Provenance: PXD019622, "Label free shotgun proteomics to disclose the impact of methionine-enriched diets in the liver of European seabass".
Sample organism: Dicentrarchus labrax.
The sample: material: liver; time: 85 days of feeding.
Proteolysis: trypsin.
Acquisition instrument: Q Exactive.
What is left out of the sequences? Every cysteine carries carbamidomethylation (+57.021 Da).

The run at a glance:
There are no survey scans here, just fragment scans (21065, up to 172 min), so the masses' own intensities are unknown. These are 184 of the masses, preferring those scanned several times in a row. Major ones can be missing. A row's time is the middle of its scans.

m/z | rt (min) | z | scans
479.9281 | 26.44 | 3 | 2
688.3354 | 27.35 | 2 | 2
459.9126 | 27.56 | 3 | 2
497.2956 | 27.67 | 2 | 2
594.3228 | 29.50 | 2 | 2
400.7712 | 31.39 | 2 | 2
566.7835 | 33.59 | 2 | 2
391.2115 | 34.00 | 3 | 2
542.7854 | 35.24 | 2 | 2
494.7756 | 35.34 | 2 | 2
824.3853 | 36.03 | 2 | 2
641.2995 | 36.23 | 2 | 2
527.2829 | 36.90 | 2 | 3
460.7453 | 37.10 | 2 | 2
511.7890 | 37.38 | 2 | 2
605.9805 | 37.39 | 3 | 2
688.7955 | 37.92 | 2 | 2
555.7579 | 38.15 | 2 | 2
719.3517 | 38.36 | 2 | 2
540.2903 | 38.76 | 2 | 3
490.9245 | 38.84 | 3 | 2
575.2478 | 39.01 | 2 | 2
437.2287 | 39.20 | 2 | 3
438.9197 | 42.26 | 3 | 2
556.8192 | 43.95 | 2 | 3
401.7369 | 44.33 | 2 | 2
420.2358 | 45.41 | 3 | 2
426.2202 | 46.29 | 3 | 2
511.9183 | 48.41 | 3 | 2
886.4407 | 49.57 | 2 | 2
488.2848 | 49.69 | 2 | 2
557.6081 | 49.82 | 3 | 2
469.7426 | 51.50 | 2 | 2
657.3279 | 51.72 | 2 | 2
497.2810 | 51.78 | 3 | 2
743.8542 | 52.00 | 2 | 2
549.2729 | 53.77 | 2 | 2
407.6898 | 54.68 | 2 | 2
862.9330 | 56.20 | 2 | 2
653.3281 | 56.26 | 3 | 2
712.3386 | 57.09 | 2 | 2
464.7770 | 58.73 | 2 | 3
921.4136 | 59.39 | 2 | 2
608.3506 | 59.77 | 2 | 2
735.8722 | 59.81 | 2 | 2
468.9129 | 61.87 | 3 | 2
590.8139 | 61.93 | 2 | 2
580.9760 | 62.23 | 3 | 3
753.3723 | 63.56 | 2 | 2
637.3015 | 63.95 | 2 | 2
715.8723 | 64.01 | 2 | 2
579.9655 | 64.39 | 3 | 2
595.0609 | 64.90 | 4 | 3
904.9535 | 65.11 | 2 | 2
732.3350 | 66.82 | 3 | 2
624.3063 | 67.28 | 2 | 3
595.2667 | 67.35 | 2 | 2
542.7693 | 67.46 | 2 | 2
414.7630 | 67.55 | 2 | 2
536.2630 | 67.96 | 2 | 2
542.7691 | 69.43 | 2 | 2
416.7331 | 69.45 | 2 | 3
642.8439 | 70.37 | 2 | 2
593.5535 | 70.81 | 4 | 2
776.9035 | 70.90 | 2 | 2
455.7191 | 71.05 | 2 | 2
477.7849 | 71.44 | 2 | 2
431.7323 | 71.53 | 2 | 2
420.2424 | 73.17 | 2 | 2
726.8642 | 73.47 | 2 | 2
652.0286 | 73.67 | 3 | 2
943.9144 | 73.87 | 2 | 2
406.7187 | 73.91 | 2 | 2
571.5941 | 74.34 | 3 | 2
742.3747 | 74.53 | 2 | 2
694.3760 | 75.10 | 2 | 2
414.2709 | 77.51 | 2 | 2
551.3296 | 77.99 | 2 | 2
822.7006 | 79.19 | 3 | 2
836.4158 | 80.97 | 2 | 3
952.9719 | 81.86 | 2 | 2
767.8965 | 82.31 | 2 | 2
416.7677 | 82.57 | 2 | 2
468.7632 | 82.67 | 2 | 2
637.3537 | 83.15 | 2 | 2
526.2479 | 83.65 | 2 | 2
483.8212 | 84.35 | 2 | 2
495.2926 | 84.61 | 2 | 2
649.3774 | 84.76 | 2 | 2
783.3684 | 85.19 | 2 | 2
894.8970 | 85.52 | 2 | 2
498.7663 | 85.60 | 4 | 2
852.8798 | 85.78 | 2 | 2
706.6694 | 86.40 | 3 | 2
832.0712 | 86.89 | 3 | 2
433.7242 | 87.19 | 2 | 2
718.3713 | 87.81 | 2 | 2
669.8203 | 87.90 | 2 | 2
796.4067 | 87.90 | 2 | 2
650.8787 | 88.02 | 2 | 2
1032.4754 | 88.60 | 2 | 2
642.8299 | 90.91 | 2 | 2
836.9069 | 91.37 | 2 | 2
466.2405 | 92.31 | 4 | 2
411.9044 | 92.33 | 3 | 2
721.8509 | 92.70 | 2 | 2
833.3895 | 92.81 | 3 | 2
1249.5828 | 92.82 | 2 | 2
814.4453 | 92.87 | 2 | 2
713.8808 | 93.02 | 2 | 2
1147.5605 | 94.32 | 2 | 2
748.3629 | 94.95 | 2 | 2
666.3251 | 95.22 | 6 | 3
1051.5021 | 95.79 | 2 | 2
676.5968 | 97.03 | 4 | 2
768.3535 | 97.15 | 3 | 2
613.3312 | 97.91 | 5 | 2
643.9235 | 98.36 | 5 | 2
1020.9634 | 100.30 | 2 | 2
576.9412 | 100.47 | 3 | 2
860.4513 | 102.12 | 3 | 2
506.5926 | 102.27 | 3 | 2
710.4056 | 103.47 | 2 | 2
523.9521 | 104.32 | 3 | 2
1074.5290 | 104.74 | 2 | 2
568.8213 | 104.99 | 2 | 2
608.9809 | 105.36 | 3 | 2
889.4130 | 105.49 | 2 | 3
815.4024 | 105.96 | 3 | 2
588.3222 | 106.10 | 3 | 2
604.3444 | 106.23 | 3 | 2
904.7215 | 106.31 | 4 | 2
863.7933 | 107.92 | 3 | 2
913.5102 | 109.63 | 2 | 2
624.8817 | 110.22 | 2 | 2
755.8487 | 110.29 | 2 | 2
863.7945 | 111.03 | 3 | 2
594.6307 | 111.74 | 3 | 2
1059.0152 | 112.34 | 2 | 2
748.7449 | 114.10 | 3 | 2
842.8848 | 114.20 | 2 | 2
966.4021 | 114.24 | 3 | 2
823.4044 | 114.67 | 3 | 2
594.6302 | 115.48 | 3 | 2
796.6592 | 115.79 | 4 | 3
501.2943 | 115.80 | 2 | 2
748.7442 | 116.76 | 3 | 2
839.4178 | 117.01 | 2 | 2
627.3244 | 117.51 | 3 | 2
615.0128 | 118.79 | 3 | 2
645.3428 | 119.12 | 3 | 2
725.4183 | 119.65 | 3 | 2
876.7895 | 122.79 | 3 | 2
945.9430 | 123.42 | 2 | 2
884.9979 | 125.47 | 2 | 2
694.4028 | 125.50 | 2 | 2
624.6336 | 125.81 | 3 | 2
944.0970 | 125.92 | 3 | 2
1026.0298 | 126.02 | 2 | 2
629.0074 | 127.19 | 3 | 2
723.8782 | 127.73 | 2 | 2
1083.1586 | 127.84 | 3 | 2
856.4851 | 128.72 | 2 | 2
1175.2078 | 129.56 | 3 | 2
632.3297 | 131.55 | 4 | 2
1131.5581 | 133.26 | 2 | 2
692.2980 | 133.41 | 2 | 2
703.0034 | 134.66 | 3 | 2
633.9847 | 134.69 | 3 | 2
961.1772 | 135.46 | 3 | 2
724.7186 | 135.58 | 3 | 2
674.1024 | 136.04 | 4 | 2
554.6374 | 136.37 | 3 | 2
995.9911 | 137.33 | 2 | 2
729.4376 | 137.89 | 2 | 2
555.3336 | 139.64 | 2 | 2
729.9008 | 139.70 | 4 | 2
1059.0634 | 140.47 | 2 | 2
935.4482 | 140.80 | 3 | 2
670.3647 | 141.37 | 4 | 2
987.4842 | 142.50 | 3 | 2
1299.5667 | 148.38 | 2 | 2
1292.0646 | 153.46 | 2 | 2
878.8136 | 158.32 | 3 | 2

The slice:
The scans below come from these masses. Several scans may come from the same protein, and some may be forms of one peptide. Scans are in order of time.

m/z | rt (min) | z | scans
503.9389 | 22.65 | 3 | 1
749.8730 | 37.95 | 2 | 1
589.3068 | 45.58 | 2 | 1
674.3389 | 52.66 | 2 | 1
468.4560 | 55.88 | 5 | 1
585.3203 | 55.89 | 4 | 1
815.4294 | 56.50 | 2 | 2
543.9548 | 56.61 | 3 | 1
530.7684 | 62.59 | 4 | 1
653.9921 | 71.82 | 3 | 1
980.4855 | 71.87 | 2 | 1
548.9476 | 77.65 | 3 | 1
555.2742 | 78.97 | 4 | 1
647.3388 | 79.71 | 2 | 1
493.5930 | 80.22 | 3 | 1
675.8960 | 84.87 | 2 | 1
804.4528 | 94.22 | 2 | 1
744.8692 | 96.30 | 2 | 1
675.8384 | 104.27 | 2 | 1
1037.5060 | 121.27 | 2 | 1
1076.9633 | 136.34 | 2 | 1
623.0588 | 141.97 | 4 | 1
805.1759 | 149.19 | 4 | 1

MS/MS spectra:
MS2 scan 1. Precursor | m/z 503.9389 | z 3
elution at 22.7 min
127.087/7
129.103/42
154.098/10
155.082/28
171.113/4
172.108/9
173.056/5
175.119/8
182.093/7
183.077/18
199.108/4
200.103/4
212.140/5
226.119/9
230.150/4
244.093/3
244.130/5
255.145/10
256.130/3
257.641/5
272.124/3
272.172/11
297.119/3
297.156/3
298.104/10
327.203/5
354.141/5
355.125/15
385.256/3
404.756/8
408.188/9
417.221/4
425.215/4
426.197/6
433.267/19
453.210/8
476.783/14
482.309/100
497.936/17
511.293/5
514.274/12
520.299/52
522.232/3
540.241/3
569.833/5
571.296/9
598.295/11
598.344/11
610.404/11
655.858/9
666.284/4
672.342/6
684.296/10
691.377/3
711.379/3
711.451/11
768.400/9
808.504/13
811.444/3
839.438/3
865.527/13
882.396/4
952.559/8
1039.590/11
Best candidate: QADGVSSGPTKPLPR
Match confidence: high, 99%
Competing matches: nothing close
Interpreted peaks: 175.119 = y1 +R; 272.172 = y2 +P; 385.256 = y3 +L; 482.309 = y4 +P; 610.404 = y5 +K; 711.451 = y6 +T; 808.504 = y7 +P; 404.756 = y7^2+; 865.527 = y8 +G; 433.267 = y8^2+; 952.559 = y9 +S; 476.783 = y9^2+; 1039.590 = y10 +S; 520.299 = y10^2+; 569.833 = y11^2+ +V; 598.344 = y12^2+ +G; 655.858 = y13^2+ +D; 691.377 = y14^2+ +A; 200.103 = b2 +QA; 255.145 = y2-NH3; 511.293 = y10-H2O^2+; 182.093 = b2-H2O; 183.077 = b2-NH3; 297.119 = b3-H2O; 298.104 = b3-NH3; 354.141 = b4-H2O; 355.125 = b4-NH3; 453.210 = b5-H2O; 540.241 = b6-H2O; 684.296 = b8-H2O; 882.396 = b10-H2O; 172.108 = a2; 497.936 = precursor-H2O^3+; 127.087 = int GP-CO; 155.082 = int GP; 171.113 = int PT-CO; 173.056 = int DG; 199.108 = int PT; 212.140 = int TK-H2O; 226.119 = int GVS-H2O; 230.150 = int TK; 244.093 = int ADG; 244.130 = int GVS; 256.130 = int GPT; 272.124 = int DGV; 327.203 = int PTK

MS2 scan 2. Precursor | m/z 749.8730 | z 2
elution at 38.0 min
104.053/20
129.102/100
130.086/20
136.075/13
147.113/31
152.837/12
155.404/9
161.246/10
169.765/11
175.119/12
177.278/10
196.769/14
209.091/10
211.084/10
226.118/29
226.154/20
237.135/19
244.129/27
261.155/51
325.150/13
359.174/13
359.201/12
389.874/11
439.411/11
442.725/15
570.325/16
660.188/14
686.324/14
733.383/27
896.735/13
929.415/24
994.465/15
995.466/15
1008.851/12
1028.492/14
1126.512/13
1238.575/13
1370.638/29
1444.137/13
Best candidate: KPGSTVYTCMLNK
Match confidence: high, 99%
Competing matches: nothing close
Interpreted peaks: 147.113 = y1 +K; 261.155 = y2 +N; 929.415 = y7; 1028.492 = y8 +V; 1370.638 = y12; 226.154 = b2 +KP; 570.325 = b6; 733.383 = b7 +Y; 994.465 = b9 +TC; 1238.575 = b11 +ML; 129.102 = y1-H2O; 130.086 = y1-NH3; 244.129 = y2-NH3; 359.174 = int MLN; 104.053 = immonium M; 136.075 = immonium Y; 995.466 = b9 13C

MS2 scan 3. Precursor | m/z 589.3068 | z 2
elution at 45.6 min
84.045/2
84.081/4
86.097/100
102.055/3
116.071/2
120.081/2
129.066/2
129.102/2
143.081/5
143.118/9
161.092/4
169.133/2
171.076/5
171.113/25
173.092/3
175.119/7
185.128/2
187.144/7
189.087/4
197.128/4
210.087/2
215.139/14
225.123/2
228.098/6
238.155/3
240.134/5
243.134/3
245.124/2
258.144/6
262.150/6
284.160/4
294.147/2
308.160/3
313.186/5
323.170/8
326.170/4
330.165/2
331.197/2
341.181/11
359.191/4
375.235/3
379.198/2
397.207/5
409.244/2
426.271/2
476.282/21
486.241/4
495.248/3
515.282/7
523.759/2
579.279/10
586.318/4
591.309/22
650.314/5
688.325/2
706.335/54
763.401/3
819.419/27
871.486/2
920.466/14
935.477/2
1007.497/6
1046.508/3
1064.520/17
Best candidate: IGSTIDDTISR
Match confidence: high, 99%
Competing matches: nothing close
Interpreted peaks: 175.119 = y1 +R; 262.150 = y2 +S; 375.235 = y3 +I; 476.282 = y4 +T; 591.309 = y5 +D; 706.335 = y6 +D; 819.419 = y7 +I; 920.466 = y8 +T; 1007.497 = y9 +S; 1064.520 = y10 +G; 171.113 = b2 +IG; 258.144 = b3 +S; 359.191 = b4 +T; 245.124 = y2-NH3; 688.325 = y6-H2O; 495.248 = y9-H2O^2+; 1046.508 = y10-H2O; 523.759 = y10-H2O^2+; 240.134 = b3-H2O; 341.181 = b4-H2O; 143.118 = a2; 331.197 = a4; 161.092 = int ST-CO; 171.076 = int ST-H2O; 187.144 = int TI-CO; 189.087 = int ST; 197.128 = int TI-H2O; 215.139 = int TI; 330.165 = int TID; 86.097 = immonium L/I

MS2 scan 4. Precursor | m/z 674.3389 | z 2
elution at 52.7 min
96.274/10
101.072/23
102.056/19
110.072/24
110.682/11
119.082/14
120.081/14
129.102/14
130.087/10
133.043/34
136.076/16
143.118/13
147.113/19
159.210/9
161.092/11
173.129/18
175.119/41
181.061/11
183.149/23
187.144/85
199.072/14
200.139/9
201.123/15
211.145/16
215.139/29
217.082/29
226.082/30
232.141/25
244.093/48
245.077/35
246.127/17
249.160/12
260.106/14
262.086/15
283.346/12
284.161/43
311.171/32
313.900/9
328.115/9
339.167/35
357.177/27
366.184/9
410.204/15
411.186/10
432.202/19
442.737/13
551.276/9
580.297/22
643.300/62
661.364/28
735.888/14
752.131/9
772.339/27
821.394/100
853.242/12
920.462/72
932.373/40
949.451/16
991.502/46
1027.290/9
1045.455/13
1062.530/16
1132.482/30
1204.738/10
Best candidate: ENLAVCSNLTAR
Match confidence: high, 99%
Competing matches: nothing close
Interpreted peaks: 175.119 = y1 +R; 661.364 = y6; 821.394 = y7 +C; 920.462 = y8 +V; 991.502 = y9 +A; 244.093 = b2 +EN; 357.177 = b3 +L; 226.082 = b2-H2O; 339.167 = b3-H2O; 410.204 = b4-H2O; 411.186 = b4-NH3; 102.056 = a1; 133.043 = immonium C(cam)

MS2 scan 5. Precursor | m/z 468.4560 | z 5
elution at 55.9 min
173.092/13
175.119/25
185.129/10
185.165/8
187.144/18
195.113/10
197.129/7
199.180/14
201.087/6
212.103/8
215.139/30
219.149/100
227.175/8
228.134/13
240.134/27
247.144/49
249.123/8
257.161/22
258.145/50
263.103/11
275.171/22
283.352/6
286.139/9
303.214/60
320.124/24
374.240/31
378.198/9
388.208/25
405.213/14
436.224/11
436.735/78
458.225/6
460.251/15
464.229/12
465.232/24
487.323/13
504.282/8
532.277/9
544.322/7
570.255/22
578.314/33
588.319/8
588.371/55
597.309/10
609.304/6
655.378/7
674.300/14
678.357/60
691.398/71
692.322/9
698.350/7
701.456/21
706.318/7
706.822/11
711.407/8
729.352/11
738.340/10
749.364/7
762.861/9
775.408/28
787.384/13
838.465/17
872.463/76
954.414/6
Best candidate: IAEKESEIEDKDHLITLVQK
Match confidence: fairly high, 90%
Competing matches: nothing close
Interpreted peaks: 275.171 = y2 +QK; 374.240 = y3 +V; 487.323 = y4 +L; 588.371 = y5 +T; 701.456 = y6 +I; 655.378 = y11^2+; 185.129 = b2 +IA; 787.384 = b7; 762.861 = b13^2+; 257.161 = y2-H2O; 258.145 = y2-NH3
Probably mixed in: VFDGIPPPYDKR [z=3] - 175.119 = y1; 247.144 = b2; 303.214 = y2; 532.277 = b5; 678.357 = y5; 775.408 = y6; 872.463 = y7

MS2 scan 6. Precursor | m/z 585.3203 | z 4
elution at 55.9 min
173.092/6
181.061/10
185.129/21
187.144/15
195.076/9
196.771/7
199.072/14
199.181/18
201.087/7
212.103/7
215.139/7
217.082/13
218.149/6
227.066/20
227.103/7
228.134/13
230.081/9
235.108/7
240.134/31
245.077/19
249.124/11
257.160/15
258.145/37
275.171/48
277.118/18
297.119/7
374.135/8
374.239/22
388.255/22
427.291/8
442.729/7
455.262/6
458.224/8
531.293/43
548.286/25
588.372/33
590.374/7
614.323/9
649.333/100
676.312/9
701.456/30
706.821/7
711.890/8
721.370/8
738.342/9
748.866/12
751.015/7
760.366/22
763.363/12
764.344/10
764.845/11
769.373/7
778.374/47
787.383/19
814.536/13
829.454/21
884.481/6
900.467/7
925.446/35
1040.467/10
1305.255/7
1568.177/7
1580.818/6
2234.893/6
Same neutral mass as scan 5, in a different charge state and at about the same time. The peaks in common include scan 5's b2, b7, y2, y3, y5 and y6.
Best candidate: IAEKESEIEDKDHLITLVQK
Match confidence: fairly high, 90%
Competing matches: nothing close
Interpreted peaks: 275.171 = y2 +QK; 374.239 = y3 +V; 588.372 = y5 +TL; 701.456 = y6 +I; 814.536 = y7 +L; 884.481 = y15^2+; 185.129 = b2 +IA; 787.383 = b7; 900.467 = b8 +I; 257.160 = y2-H2O; 258.145 = y2-NH3; 769.373 = b7-H2O; 427.291 = int ITLV; 458.224 = int AEKE

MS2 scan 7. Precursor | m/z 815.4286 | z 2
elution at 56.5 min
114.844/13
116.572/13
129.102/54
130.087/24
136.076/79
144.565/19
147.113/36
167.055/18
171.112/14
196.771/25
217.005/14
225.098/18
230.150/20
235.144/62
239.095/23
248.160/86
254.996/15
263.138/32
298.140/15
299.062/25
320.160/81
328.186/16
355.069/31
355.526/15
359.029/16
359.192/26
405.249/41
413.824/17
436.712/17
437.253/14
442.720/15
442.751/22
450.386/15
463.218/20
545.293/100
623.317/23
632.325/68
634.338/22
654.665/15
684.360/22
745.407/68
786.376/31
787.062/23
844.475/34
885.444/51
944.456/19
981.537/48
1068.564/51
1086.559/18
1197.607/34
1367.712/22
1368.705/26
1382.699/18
Best candidate: VYGIESHVLSPAETK
Match confidence: high, 99%
Competing matches: nothing close
Interpreted peaks: 147.113 = y1 +K; 248.160 = y2 +T; 545.293 = y5 +PAE; 632.325 = y6 +S; 745.407 = y7 +L; 844.475 = y8 +V; 981.537 = y9 +H; 1068.564 = y10 +S; 1197.607 = y11 +E; 1367.712 = y13 +GI; 684.360 = y13^2+; 263.138 = b2 +VY; 320.160 = b3 +G; 786.376 = b7; 885.444 = b8 +V; 1382.699 = b13; 129.102 = y1-H2O; 130.087 = y1-NH3; 230.150 = y2-H2O; 359.192 = y3-H2O; 235.144 = a2; 171.112 = int GI; 225.098 = int SH; 298.140 = int PAE; 463.218 = int YGIE; 136.076 = immonium Y; 1368.705 = y13 13C

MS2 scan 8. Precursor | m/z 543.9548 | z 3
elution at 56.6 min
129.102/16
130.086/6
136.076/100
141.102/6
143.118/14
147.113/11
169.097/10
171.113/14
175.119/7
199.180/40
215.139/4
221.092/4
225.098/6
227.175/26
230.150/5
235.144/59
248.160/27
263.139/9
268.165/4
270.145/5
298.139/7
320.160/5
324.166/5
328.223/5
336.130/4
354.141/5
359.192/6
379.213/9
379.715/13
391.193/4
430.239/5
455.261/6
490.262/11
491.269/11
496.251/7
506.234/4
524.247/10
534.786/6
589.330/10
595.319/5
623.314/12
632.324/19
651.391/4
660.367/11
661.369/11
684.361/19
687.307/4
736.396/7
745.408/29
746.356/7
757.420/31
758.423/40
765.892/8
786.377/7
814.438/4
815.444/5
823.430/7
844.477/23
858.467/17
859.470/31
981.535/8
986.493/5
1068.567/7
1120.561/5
Same neutral mass as scan 7, at another charge and at about the same time. Shared peaks include scan 7's y1, y2, y6, y7, y8, y9, y10 and y13^2+.
Best candidate: VYGIESHVLSPAETK
Match confidence: high, 99%
Competing matches: nothing close
Interpreted peaks: 147.113 = y1 +K; 248.160 = y2 +T; 632.324 = y6; 745.408 = y7 +L; 844.477 = y8 +V; 981.535 = y9 +H; 491.269 = y9^2+; 1068.567 = y10 +S; 534.786 = y10^2+; 684.361 = y13^2+ +GIE; 765.892 = y14^2+ +Y; 263.139 = b2 +VY; 320.160 = b3 +G; 786.377 = b7; 129.102 = y1-H2O; 130.086 = y1-NH3; 230.150 = y2-H2O; 359.192 = y3-H2O; 235.144 = a2; 141.102 = int PA-CO; 143.118 = int GI-CO; 169.097 = int PA; 171.113 = int GI; 221.092 = int YG; 225.098 = int SH; 298.139 = int PAE; 324.166 = int SHV; 336.130 = int ESH-H2O; 354.141 = int ESH; 136.076 = immonium Y
Probably mixed in: LITPAVVSER [z=2] - 175.119 = y1; 227.175 = b2; 328.223 = b3; 391.193 = y3; 490.262 = y4; 589.330 = y5; 660.367 = y6; 757.420 = y7; 858.467 = y8

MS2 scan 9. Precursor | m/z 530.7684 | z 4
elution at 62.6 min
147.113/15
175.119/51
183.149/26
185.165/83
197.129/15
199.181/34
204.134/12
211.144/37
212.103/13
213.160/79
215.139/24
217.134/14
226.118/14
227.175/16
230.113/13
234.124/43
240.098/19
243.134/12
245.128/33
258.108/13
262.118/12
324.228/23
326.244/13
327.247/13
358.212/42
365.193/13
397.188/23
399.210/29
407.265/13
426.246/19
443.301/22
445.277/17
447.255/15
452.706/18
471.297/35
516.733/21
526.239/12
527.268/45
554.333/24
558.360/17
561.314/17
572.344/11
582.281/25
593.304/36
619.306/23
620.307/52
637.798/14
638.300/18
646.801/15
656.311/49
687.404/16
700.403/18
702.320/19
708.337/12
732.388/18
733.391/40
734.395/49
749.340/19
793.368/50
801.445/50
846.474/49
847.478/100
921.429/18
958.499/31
Best candidate: FPLITQQELEQHEQSHR
Match confidence: high, 99%
Competing matches: nothing close
Interpreted peaks: 175.119 = y1 +R; 399.210 = y3 +SH; 527.268 = y4 +Q; 656.311 = y5 +E; 793.368 = y6 +H; 397.188 = y6^2+; 921.429 = y7 +Q; 582.281 = y9^2+ +LE; 646.801 = y10^2+ +E; 245.128 = b2 +FP; 358.212 = b3 +L; 471.297 = b4 +I; 572.344 = b5 +T; 700.403 = b6 +Q; 638.300 = y5-H2O; 452.706 = y7-NH3^2+; 516.733 = y8-H2O^2+; 637.798 = y10-H2O^2+; 702.320 = y11-NH3^2+; 554.333 = b5-H2O; 217.134 = a2; 443.301 = a4; 324.228 = int PLI

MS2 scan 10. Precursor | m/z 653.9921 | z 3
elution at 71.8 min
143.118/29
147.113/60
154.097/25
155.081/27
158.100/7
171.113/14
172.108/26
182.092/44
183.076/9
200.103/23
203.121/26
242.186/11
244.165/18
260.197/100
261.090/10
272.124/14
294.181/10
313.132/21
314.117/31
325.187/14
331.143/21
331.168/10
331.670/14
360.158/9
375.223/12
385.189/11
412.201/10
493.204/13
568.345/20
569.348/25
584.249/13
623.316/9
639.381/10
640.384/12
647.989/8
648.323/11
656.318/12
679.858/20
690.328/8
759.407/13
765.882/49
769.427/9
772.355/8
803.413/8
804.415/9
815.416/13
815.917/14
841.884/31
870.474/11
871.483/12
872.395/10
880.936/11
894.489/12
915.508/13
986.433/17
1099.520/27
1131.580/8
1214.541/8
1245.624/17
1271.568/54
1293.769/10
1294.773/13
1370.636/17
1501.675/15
Best candidate: QAMVGDINTDRPGMVDLK
Match confidence: high, 99%
Competing matches: nothing close
Interpreted peaks: 147.113 = y1 +K; 260.197 = y2 +L; 375.223 = y3 +D; 759.407 = y7; 915.508 = y8 +R; 1131.580 = y10 +TD; 1245.624 = y11 +N; 623.316 = y11^2+; 679.858 = y12^2+ +I; 765.882 = y14^2+ +GD; 815.416 = y15^2+ +V; 880.936 = y16^2+ +M; 200.103 = b2 +QA; 331.143 = b3 +M; 242.186 = y2-H2O; 182.092 = b2-H2O; 183.076 = b2-NH3; 313.132 = b3-H2O; 314.117 = b3-NH3; 412.201 = b4-H2O; 584.249 = b6-H2O; 841.884 = b16-H2O^2+; 172.108 = a2; 647.989 = precursor-H2O^3+; 648.323 = precursor-NH3^3+; 155.081 = int PG; 272.124 = int VGD; 385.189 = int PGMV; 815.917 = y15^2+ 13C

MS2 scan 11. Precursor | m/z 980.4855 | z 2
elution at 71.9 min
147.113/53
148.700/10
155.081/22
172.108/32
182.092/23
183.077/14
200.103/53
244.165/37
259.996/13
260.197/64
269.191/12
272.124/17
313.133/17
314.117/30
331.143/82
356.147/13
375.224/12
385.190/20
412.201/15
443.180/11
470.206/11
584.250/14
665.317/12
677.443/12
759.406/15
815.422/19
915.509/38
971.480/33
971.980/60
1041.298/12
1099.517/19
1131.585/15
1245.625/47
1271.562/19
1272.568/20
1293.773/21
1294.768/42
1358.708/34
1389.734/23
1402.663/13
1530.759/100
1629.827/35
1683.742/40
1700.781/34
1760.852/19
The same neutral mass as scan 10, at another charge and at about the same time. Recurring here: that scan's y1, y2, y3, y7, y8, y10, y11 and y15^2+.
Best candidate: QAMVGDINTDRPGMVDLK
Match confidence: high, 99%
Competing matches: nothing close
Interpreted peaks: 147.113 = y1 +K; 260.197 = y2 +L; 375.224 = y3 +D; 759.406 = y7; 915.509 = y8 +R; 1131.585 = y10 +TD; 1245.625 = y11 +N; 1358.708 = y12 +I; 1530.759 = y14 +GD; 1629.827 = y15 +V; 815.422 = y15^2+; 200.103 = b2 +QA; 331.143 = b3 +M; 1700.781 = b16; 182.092 = b2-H2O; 183.077 = b2-NH3; 313.133 = b3-H2O; 314.117 = b3-NH3; 412.201 = b4-H2O; 470.206 = b5-NH3; 584.250 = b6-H2O; 1683.742 = b16-NH3; 172.108 = a2; 971.480 = precursor-H2O^2+; 971.980 = precursor-NH3^2+; 155.081 = int PG; 272.124 = int VGD; 385.190 = int PGMV

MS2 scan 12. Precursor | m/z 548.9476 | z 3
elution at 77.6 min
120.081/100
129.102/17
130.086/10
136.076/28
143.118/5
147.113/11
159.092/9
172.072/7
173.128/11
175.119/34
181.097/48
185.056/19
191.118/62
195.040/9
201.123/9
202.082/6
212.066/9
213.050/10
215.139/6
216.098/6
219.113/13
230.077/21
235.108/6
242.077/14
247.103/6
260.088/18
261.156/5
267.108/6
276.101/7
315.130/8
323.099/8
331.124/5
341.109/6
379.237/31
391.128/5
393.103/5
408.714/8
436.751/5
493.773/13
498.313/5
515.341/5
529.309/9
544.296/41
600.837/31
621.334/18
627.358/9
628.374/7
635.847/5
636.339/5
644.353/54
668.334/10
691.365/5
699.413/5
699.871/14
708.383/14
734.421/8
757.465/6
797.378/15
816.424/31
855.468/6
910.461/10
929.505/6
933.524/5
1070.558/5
Best candidate: DNQSLTNDIEALRR
Match confidence: high, 99%
Competing matches: nothing close
Interpreted peaks: 175.119 = y1 +R; 515.341 = y4 +ALR; 757.465 = y6 +IE; 379.237 = y6^2+; 436.751 = y7^2+ +D; 493.773 = y8^2+ +N; 544.296 = y9^2+ +T; 600.837 = y10^2+ +L; 644.353 = y11^2+ +S; 708.383 = y12^2+ +Q; 230.077 = b2 +DN; 498.313 = y4-NH3; 627.358 = y5-NH3; 855.468 = y7-NH3; 1070.558 = y9-NH3; 635.847 = y11-NH3^2+; 699.871 = y12-NH3^2+; 212.066 = b2-H2O; 213.050 = b2-NH3; 341.109 = b3-NH3; 202.082 = a2; 331.124 = int TND

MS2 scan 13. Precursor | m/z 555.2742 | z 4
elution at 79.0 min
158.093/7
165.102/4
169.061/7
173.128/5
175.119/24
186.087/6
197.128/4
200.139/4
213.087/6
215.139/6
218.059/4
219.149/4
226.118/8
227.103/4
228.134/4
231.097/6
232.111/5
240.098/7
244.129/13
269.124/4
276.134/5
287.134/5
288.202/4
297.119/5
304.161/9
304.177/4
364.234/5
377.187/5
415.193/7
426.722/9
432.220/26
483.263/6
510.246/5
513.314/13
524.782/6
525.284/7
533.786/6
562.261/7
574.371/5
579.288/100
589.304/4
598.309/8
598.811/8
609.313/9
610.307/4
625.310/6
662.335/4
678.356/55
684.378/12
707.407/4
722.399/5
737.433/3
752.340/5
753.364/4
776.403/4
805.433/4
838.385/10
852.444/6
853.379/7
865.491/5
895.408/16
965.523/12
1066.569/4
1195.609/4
Best candidate: KDPFHQVLTEQGCVFQER
Match confidence: high, 99%
Competing matches: nothing close
Interpreted peaks: 175.119 = y1 +R; 304.161 = y2 +E; 432.220 = y3 +Q; 579.288 = y4 +F; 678.356 = y5 +V; 838.385 = y6 +C; 895.408 = y7 +G; 244.129 = b2 +KD; 625.310 = b5 +PFH; 753.364 = b6 +Q; 377.187 = b6^2+; 426.722 = b7^2+ +V; 965.523 = b8 +L; 483.263 = b8^2+; 1066.569 = b9 +T; 533.786 = b9^2+; 1195.609 = b10 +E; 598.309 = b10^2+; 662.335 = b11^2+ +Q; 158.093 = y1-NH3; 287.134 = y2-NH3; 415.193 = y3-NH3; 562.261 = y4-NH3; 226.118 = b2-H2O; 227.103 = b2-NH3; 524.782 = b9-H2O^2+; 589.304 = b10-H2O^2+; 186.087 = int QG; 197.128 = int LT-H2O; 200.139 = int QV-CO; 213.087 = int DP; 215.139 = int LT; 218.059 = int GC; 228.134 = int QV; 231.097 = int TE; 276.134 = int FQ; 510.246 = int PFHQ; 609.313 = int PFHQV; 722.399 = int PFHQVL; 525.284 = b9-H2O^2+ 13C; 598.811 = b10^2+ 13C

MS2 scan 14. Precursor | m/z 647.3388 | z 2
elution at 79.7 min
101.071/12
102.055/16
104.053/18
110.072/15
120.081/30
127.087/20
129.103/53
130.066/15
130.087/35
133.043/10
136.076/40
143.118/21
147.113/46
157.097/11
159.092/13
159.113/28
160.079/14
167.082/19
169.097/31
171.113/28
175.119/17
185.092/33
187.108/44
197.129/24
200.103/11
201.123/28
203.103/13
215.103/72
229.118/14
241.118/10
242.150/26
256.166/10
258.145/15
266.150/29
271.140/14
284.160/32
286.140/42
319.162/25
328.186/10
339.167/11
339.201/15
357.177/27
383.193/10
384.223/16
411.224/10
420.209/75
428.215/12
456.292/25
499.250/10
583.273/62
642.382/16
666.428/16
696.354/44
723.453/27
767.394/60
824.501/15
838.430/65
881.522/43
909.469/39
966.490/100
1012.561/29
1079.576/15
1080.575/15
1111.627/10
Best candidate: VDLGAAALYTGDK
Match confidence: high, 99%
Competing matches: nothing close
Interpreted peaks: 147.113 = y1 +K; 319.162 = y3 +GD; 420.209 = y4 +T; 583.273 = y5 +Y; 696.354 = y6 +L; 767.394 = y7 +A; 838.430 = y8 +A; 909.469 = y9 +A; 966.490 = y10 +G; 1079.576 = y11 +L; 215.103 = b2 +VD; 328.186 = b3 +L; 129.103 = y1-H2O; 130.087 = y1-NH3; 187.108 = a2; 143.118 = int LG-CO; 171.113 = int LG; 200.103 = int GAA; 201.123 = int DL-CO; 229.118 = int DL; 242.150 = int LGA; 256.166 = int AAL; 271.140 = int GAAA; 286.140 = int DLG; 357.177 = int DLGA; 136.076 = immonium Y; 1080.575 = y11 13C

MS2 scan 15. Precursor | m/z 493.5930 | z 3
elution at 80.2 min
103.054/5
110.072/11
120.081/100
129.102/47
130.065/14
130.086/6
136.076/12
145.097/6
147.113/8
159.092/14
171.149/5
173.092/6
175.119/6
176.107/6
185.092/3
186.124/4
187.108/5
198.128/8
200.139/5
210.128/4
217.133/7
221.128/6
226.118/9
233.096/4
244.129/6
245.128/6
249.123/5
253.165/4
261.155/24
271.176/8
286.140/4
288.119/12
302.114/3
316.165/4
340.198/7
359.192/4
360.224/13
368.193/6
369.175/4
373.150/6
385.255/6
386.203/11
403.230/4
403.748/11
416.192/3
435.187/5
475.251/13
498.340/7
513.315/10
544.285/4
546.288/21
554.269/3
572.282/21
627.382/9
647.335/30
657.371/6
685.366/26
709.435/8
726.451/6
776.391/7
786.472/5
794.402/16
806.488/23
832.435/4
Best candidate: KAADWLFTADVNK
Match confidence: high, 99%
Competing matches: nothing close
Interpreted peaks: 147.113 = y1 +K; 261.155 = y2 +N; 360.224 = y3 +V; 475.251 = y4 +D; 546.288 = y5 +A; 647.335 = y6 +T; 794.402 = y7 +F; 200.139 = b2 +KA; 271.176 = b3 +A; 386.203 = b4 +D; 572.282 = b5 +W; 685.366 = b6 +L; 832.435 = b7 +F; 129.102 = y1-H2O; 130.086 = y1-NH3; 244.129 = y2-NH3; 776.391 = y7-H2O; 253.165 = b3-H2O; 368.193 = b4-H2O; 369.175 = b4-NH3; 185.092 = b4-NH3^2+; 554.269 = b5-H2O; 544.285 = a5; 657.371 = a6; 145.097 = int TA-CO; 173.092 = int TA; 221.128 = int FT-CO; 249.123 = int FT; 286.140 = int ADV; 288.119 = int TAD; 302.114 = int DW; 373.150 = int ADW; 435.187 = int FTAD; 120.081 = immonium F; 159.092 = immonium W

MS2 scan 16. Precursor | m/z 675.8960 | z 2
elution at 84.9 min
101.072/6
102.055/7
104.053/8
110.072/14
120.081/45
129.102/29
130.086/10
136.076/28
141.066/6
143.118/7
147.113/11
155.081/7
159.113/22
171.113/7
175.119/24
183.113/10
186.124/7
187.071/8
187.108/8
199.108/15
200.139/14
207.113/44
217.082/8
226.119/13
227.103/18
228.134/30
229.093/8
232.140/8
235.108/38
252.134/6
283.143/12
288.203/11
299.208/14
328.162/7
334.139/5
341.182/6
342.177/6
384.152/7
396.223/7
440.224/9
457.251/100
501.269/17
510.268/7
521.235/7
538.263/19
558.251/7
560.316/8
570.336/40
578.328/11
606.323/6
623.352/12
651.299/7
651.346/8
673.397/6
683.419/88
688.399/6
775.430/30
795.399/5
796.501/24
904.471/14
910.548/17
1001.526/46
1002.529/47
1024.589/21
Best candidate: LGGVNNILLPQGR
Match confidence: high, 99%
Competing matches: nothing close
Interpreted peaks: 175.119 = y1 +R; 232.140 = y2 +G; 457.251 = y4 +PQ; 570.336 = y5 +L; 683.419 = y6 +L; 796.501 = y7 +I; 910.548 = y8 +N; 1024.589 = y9 +N; 171.113 = b2 +LG; 228.134 = b3 +G; 440.224 = y4-NH3; 538.263 = b6-NH3; 651.346 = b7-NH3; 143.118 = a2; 200.139 = a3; 328.162 = int VNN; 342.177 = int NNI; 396.223 = int LPQG; 101.072 = immonium Q

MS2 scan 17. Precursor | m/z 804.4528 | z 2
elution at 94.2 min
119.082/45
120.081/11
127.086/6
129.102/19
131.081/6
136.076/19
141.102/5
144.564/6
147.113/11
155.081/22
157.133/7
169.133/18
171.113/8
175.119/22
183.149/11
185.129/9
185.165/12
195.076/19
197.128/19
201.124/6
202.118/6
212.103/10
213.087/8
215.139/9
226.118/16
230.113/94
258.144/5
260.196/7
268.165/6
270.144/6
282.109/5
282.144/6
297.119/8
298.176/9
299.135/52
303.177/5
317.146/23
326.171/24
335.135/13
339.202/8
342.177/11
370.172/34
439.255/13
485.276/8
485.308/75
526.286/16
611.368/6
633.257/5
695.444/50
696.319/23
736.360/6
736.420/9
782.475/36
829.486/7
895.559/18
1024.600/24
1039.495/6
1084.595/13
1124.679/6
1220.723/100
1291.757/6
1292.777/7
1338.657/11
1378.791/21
Best candidate: TQSAPVELSPLPQLK
Match confidence: high, 99%
Competing matches: nothing close
Interpreted peaks: 147.113 = y1 +K; 260.196 = y2 +L; 485.308 = y4 +PQ; 695.444 = y6 +PL; 782.475 = y7 +S; 895.559 = y8 +L; 1024.600 = y9 +E; 1220.723 = y11 +PV; 1291.757 = y12 +A; 1378.791 = y13 +S; 230.113 = b2 +TQ; 317.146 = b3 +S; 129.102 = y1-H2O; 212.103 = b2-H2O; 213.087 = b2-NH3; 299.135 = b3-H2O; 370.172 = b4-H2O; 696.319 = b7-NH3; 202.118 = a2; 169.133 = int PV-CO; 197.128 = int PV; 201.124 = int LS; 226.118 = int PQ; 268.165 = int APV; 298.176 = int LSP; 326.171 = int PVE; 339.202 = int LPQ; 439.255 = int PVEL; 526.286 = int PVELS

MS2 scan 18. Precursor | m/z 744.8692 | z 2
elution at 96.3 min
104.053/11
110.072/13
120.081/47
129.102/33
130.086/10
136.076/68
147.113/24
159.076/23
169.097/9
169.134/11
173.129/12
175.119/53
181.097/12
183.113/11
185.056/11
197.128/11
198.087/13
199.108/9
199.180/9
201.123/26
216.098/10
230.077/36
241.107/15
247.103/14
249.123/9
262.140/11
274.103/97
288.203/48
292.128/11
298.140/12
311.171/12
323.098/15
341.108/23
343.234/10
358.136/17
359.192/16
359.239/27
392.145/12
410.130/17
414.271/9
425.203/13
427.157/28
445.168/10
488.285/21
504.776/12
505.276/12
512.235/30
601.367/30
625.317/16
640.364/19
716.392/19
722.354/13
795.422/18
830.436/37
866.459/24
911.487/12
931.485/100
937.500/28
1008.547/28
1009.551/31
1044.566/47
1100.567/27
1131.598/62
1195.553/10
Against scan 12, the neutral mass is about 156.10 Da lighter. Recurring here: scan 12's b2 and y1. Shifted by that mass: scan 12's y4 to 359.239 (y3 here), y6 to 601.367 (y5 here).
Best candidate: DNQSLTNDIEALR
Match confidence: high, 99%
Competing matches: nothing close
Interpreted peaks: 175.119 = y1 +R; 288.203 = y2 +L; 359.239 = y3 +A; 488.285 = y4 +E; 601.367 = y5 +I; 716.392 = y6 +D; 830.436 = y7 +N; 931.485 = y8 +T; 1044.566 = y9 +L; 1131.598 = y10 +S; 230.077 = b2 +DN; 358.136 = b3 +Q; 445.168 = b4 +S; 341.108 = b3-NH3; 427.157 = b4-H2O

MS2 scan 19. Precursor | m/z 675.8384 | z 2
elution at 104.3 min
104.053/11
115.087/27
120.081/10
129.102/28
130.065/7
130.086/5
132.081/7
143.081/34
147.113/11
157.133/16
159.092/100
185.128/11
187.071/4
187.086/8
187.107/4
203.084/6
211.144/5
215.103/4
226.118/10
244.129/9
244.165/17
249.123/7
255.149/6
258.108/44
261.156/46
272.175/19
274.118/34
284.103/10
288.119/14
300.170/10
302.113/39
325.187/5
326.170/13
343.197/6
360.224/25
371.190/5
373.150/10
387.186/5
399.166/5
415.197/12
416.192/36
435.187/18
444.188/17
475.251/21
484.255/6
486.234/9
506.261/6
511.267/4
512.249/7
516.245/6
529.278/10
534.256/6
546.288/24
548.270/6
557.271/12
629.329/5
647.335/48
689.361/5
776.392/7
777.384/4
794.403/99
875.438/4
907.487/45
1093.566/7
Relative to scan 15, this peptide measures about 128.09 Da lighter. The peaks in common include that scan's y1, y2, y3, y4, y5, y6 and y7. Shifted by that mass: scan 15's b3 to 143.081 (b2 here), b4 to 258.108 (b3 here), b5 to 444.188 (b4 here), b6 to 557.271 (b5 here).
Best candidate: AADWLFTADVNK
Match confidence: high, 99%
Competing matches: nothing close
Interpreted peaks: 147.113 = y1 +K; 261.156 = y2 +N; 360.224 = y3 +V; 475.251 = y4 +D; 546.288 = y5 +A; 647.335 = y6 +T; 794.403 = y7 +F; 907.487 = y8 +L; 1093.566 = y9 +W; 143.081 = b2 +AA; 258.108 = b3 +D; 444.188 = b4 +W; 557.271 = b5 +L; 129.102 = y1-H2O; 130.086 = y1-NH3; 244.129 = y2-NH3; 343.197 = y3-NH3; 629.329 = y6-H2O; 776.392 = y7-H2O; 777.384 = y7-NH3; 115.087 = a2; 416.192 = a4; 529.278 = a5; 187.071 = int AD; 187.107 = int DV-CO; 215.103 = int DV; 249.123 = int FT; 272.175 = int WL-CO; 274.118 = int DW-CO; 288.119 = int TAD; 300.170 = int WL; 302.113 = int DW; 373.150 = int ADW; 387.186 = int TADV; 415.197 = int DWL; 435.187 = int FTAD; 486.234 = int ADWL; 120.081 = immonium F; 159.092 = immonium W

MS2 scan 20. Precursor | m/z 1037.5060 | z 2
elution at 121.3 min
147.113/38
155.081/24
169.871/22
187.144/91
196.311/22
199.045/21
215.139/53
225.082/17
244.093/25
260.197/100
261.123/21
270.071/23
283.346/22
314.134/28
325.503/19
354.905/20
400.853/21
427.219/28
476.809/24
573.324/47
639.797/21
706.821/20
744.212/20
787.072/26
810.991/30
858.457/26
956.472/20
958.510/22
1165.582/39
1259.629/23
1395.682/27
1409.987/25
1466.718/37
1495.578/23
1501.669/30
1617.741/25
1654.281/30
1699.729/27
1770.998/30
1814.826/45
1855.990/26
Best candidate: unknown

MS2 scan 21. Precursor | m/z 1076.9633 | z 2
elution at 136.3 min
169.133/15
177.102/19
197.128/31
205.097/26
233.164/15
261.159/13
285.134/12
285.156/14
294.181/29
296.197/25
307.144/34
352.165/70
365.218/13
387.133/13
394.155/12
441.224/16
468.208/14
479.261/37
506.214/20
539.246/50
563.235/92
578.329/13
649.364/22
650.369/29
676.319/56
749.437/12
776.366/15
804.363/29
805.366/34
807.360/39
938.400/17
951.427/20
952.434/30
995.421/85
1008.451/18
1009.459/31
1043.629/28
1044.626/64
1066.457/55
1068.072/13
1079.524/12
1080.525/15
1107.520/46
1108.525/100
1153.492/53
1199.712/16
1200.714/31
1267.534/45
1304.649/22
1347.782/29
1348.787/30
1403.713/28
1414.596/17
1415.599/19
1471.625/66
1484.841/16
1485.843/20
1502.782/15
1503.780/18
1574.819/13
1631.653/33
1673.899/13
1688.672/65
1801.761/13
Best candidate: GFFLGCGFNSAGMMLGGGCGR
Match confidence: high, 99%
Competing matches: nothing close
Interpreted peaks: 506.214 = y5; 563.235 = y6 +G; 676.319 = y7 +L; 807.360 = y8 +M; 938.400 = y9 +M; 995.421 = y10 +G; 1066.457 = y11 +A; 1153.492 = y12 +S; 1267.534 = y13 +N; 1414.596 = y14 +F; 1471.625 = y15 +G; 1631.653 = y16 +C; 1688.672 = y17 +G; 1801.761 = y18 +L; 205.097 = b2 +GF; 352.165 = b3 +F; 177.102 = a2; 233.164 = int FL-CO; 261.159 = int FL; 285.156 = int LGGG; 1415.599 = y14 13C

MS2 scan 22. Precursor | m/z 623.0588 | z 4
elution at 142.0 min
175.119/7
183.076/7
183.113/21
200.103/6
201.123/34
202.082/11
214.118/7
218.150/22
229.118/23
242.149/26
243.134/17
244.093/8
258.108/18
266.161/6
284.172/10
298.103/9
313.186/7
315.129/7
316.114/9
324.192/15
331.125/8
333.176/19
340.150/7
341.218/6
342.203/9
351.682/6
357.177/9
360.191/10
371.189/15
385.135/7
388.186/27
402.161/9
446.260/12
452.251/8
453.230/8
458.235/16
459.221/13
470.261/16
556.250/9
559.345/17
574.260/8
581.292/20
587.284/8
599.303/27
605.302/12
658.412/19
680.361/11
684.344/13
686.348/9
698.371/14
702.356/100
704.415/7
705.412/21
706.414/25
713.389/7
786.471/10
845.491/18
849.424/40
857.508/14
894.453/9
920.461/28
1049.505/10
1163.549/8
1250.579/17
Best candidate: EVLQEVLEADLSNEAFPFSSHK
Match confidence: high, 99%
Competing matches: nothing close
Interpreted peaks: 284.172 = y2 +HK; 458.235 = y4 +SS; 605.302 = y5 +F; 702.356 = y6 +P; 351.682 = y6^2+; 849.424 = y7 +F; 920.461 = y8 +A; 1049.505 = y9 +E; 1163.549 = y10 +N; 1250.579 = y11 +S; 229.118 = b2 +EV; 342.203 = b3 +L; 470.261 = b4 +Q; 599.303 = b5 +E; 698.371 = b6 +V; 266.161 = y2-H2O; 684.344 = y6-H2O; 324.192 = b3-H2O; 452.251 = b4-H2O; 453.230 = b4-NH3; 581.292 = b5-H2O; 680.361 = b6-H2O; 201.123 = a2; 202.082 = int SN; 242.149 = int LQ; 243.134 = int LE; 244.093 = int NE; 258.108 = int QE; 298.103 = int EAD-H2O; 315.129 = int NEA; 316.114 = int EAD; 331.125 = int SNE; 341.218 = int VLQ; 357.177 = int QEV; 371.189 = int LQE; 402.161 = int SNEA; 556.250 = int PFSSH

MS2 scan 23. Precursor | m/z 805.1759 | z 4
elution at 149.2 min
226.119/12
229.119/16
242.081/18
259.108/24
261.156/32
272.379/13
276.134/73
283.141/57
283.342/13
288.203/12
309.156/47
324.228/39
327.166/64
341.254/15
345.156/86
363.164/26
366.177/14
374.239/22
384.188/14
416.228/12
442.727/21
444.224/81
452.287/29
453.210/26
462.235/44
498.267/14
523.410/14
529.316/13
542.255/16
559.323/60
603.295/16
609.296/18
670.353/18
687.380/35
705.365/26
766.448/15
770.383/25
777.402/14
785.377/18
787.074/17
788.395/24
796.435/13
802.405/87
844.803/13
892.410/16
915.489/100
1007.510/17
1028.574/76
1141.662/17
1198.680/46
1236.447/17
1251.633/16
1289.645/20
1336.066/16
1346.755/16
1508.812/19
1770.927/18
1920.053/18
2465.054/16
Best candidate: FQSVPTQPGQTSPLLQYFGILLDQGQLNK
Match confidence: high, 99%
Competing matches: nothing close
Interpreted peaks: 261.156 = y2 +NK; 374.239 = y3 +L; 559.323 = y5 +GQ; 687.380 = y6 +Q; 802.405 = y7 +D; 915.489 = y8 +L; 1028.574 = y9 +L; 1141.662 = y10 +I; 1198.680 = y11 +G; 1508.812 = y13 +YF; 276.134 = b2 +FQ; 363.164 = b3 +S; 462.235 = b4 +V; 788.395 = b7 +PTQ; 670.353 = y6-NH3; 785.377 = y7-NH3; 259.108 = b2-NH3; 345.156 = b3-H2O; 444.224 = b4-H2O; 770.383 = b7-H2O; 226.119 = int QP; 229.119 = int LD; 283.141 = int QPG; 309.156 = int PTQ-H2O; 324.228 = int PLL; 327.166 = int PTQ; 384.188 = int TQPG; 452.287 = int PLLQ; 609.296 = int PTQPGQ

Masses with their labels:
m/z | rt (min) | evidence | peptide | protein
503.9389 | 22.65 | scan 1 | QADGVSSGPTKPLPR | sardh
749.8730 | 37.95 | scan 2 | KPGSTVYTCMLNK | sardh
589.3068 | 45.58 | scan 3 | IGSTIDDTISR | clint1a
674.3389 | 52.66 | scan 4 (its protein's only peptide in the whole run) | ENLAVCSNLTAR | zc3h7bb (rests on one peptide)
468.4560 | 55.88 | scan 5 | IAEKESEIEDKDHLITLVQK | calcoco2
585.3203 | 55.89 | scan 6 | IAEKESEIEDKDHLITLVQK | calcoco2
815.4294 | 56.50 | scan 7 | VYGIESHVLSPAETK | sardh
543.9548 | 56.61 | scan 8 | VYGIESHVLSPAETK | sardh
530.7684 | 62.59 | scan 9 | FPLITQQELEQHEQSHR | calcoco2
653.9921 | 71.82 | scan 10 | QAMVGDINTDRPGMVDLK | Acyl-CoA binding domain containing 7 (A0A8C4I8X7)
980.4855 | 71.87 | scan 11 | QAMVGDINTDRPGMVDLK | Acyl-CoA binding domain containing 7 (A0A8C4I8X7)
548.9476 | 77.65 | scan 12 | DNQSLTNDIEALRR | calcoco2
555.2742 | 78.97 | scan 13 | KDPFHQVLTEQGCVFQER | sardh
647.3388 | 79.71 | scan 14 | VDLGAAALYTGDK | clint1a
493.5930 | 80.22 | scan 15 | KAADWLFTADVNK | sardh
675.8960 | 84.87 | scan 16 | LGGVNNILLPQGR | AGO2
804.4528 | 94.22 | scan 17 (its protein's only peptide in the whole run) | TQSAPVELSPLPQLK | ppp2r5a (rests on one peptide)
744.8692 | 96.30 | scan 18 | DNQSLTNDIEALR | calcoco2
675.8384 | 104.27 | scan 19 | AADWLFTADVNK | sardh
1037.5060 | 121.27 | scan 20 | no label | -
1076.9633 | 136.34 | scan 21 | GFFLGCGFNSAGMMLGGGCGR | sardh
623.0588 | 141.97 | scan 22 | EVLQEVLEADLSNEAFPFSSHK | sardh
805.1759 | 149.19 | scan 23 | FQSVPTQPGQTSPLLQYFGILLDQGQLNK | cltca

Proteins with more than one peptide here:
- Scans 1, 2, 7, 8, 13, 15, 19, 21 and 22: 8 peptides of Sarcosine dehydrogenase, mitochondrial (sardh, A0A8C4IHZ6). These scans cover residues 48-62, 171-185, 399-419, 482-499, 585-610 and 689-710 of its 916 residues.
- Scans 3 and 14: 2 peptides of Clathrin interactor 1a (clint1a, A0A8C4DP94). These scans cover residues 279-289 and 355-367 of its 697 residues.
- Scans 5, 6, 9, 12 and 18: 4 peptides of SKICH domain-containing protein (calcoco2, A0A8C4NZ08). These scans cover residues 485-504, 512-525 and 594-610 of its 636 residues.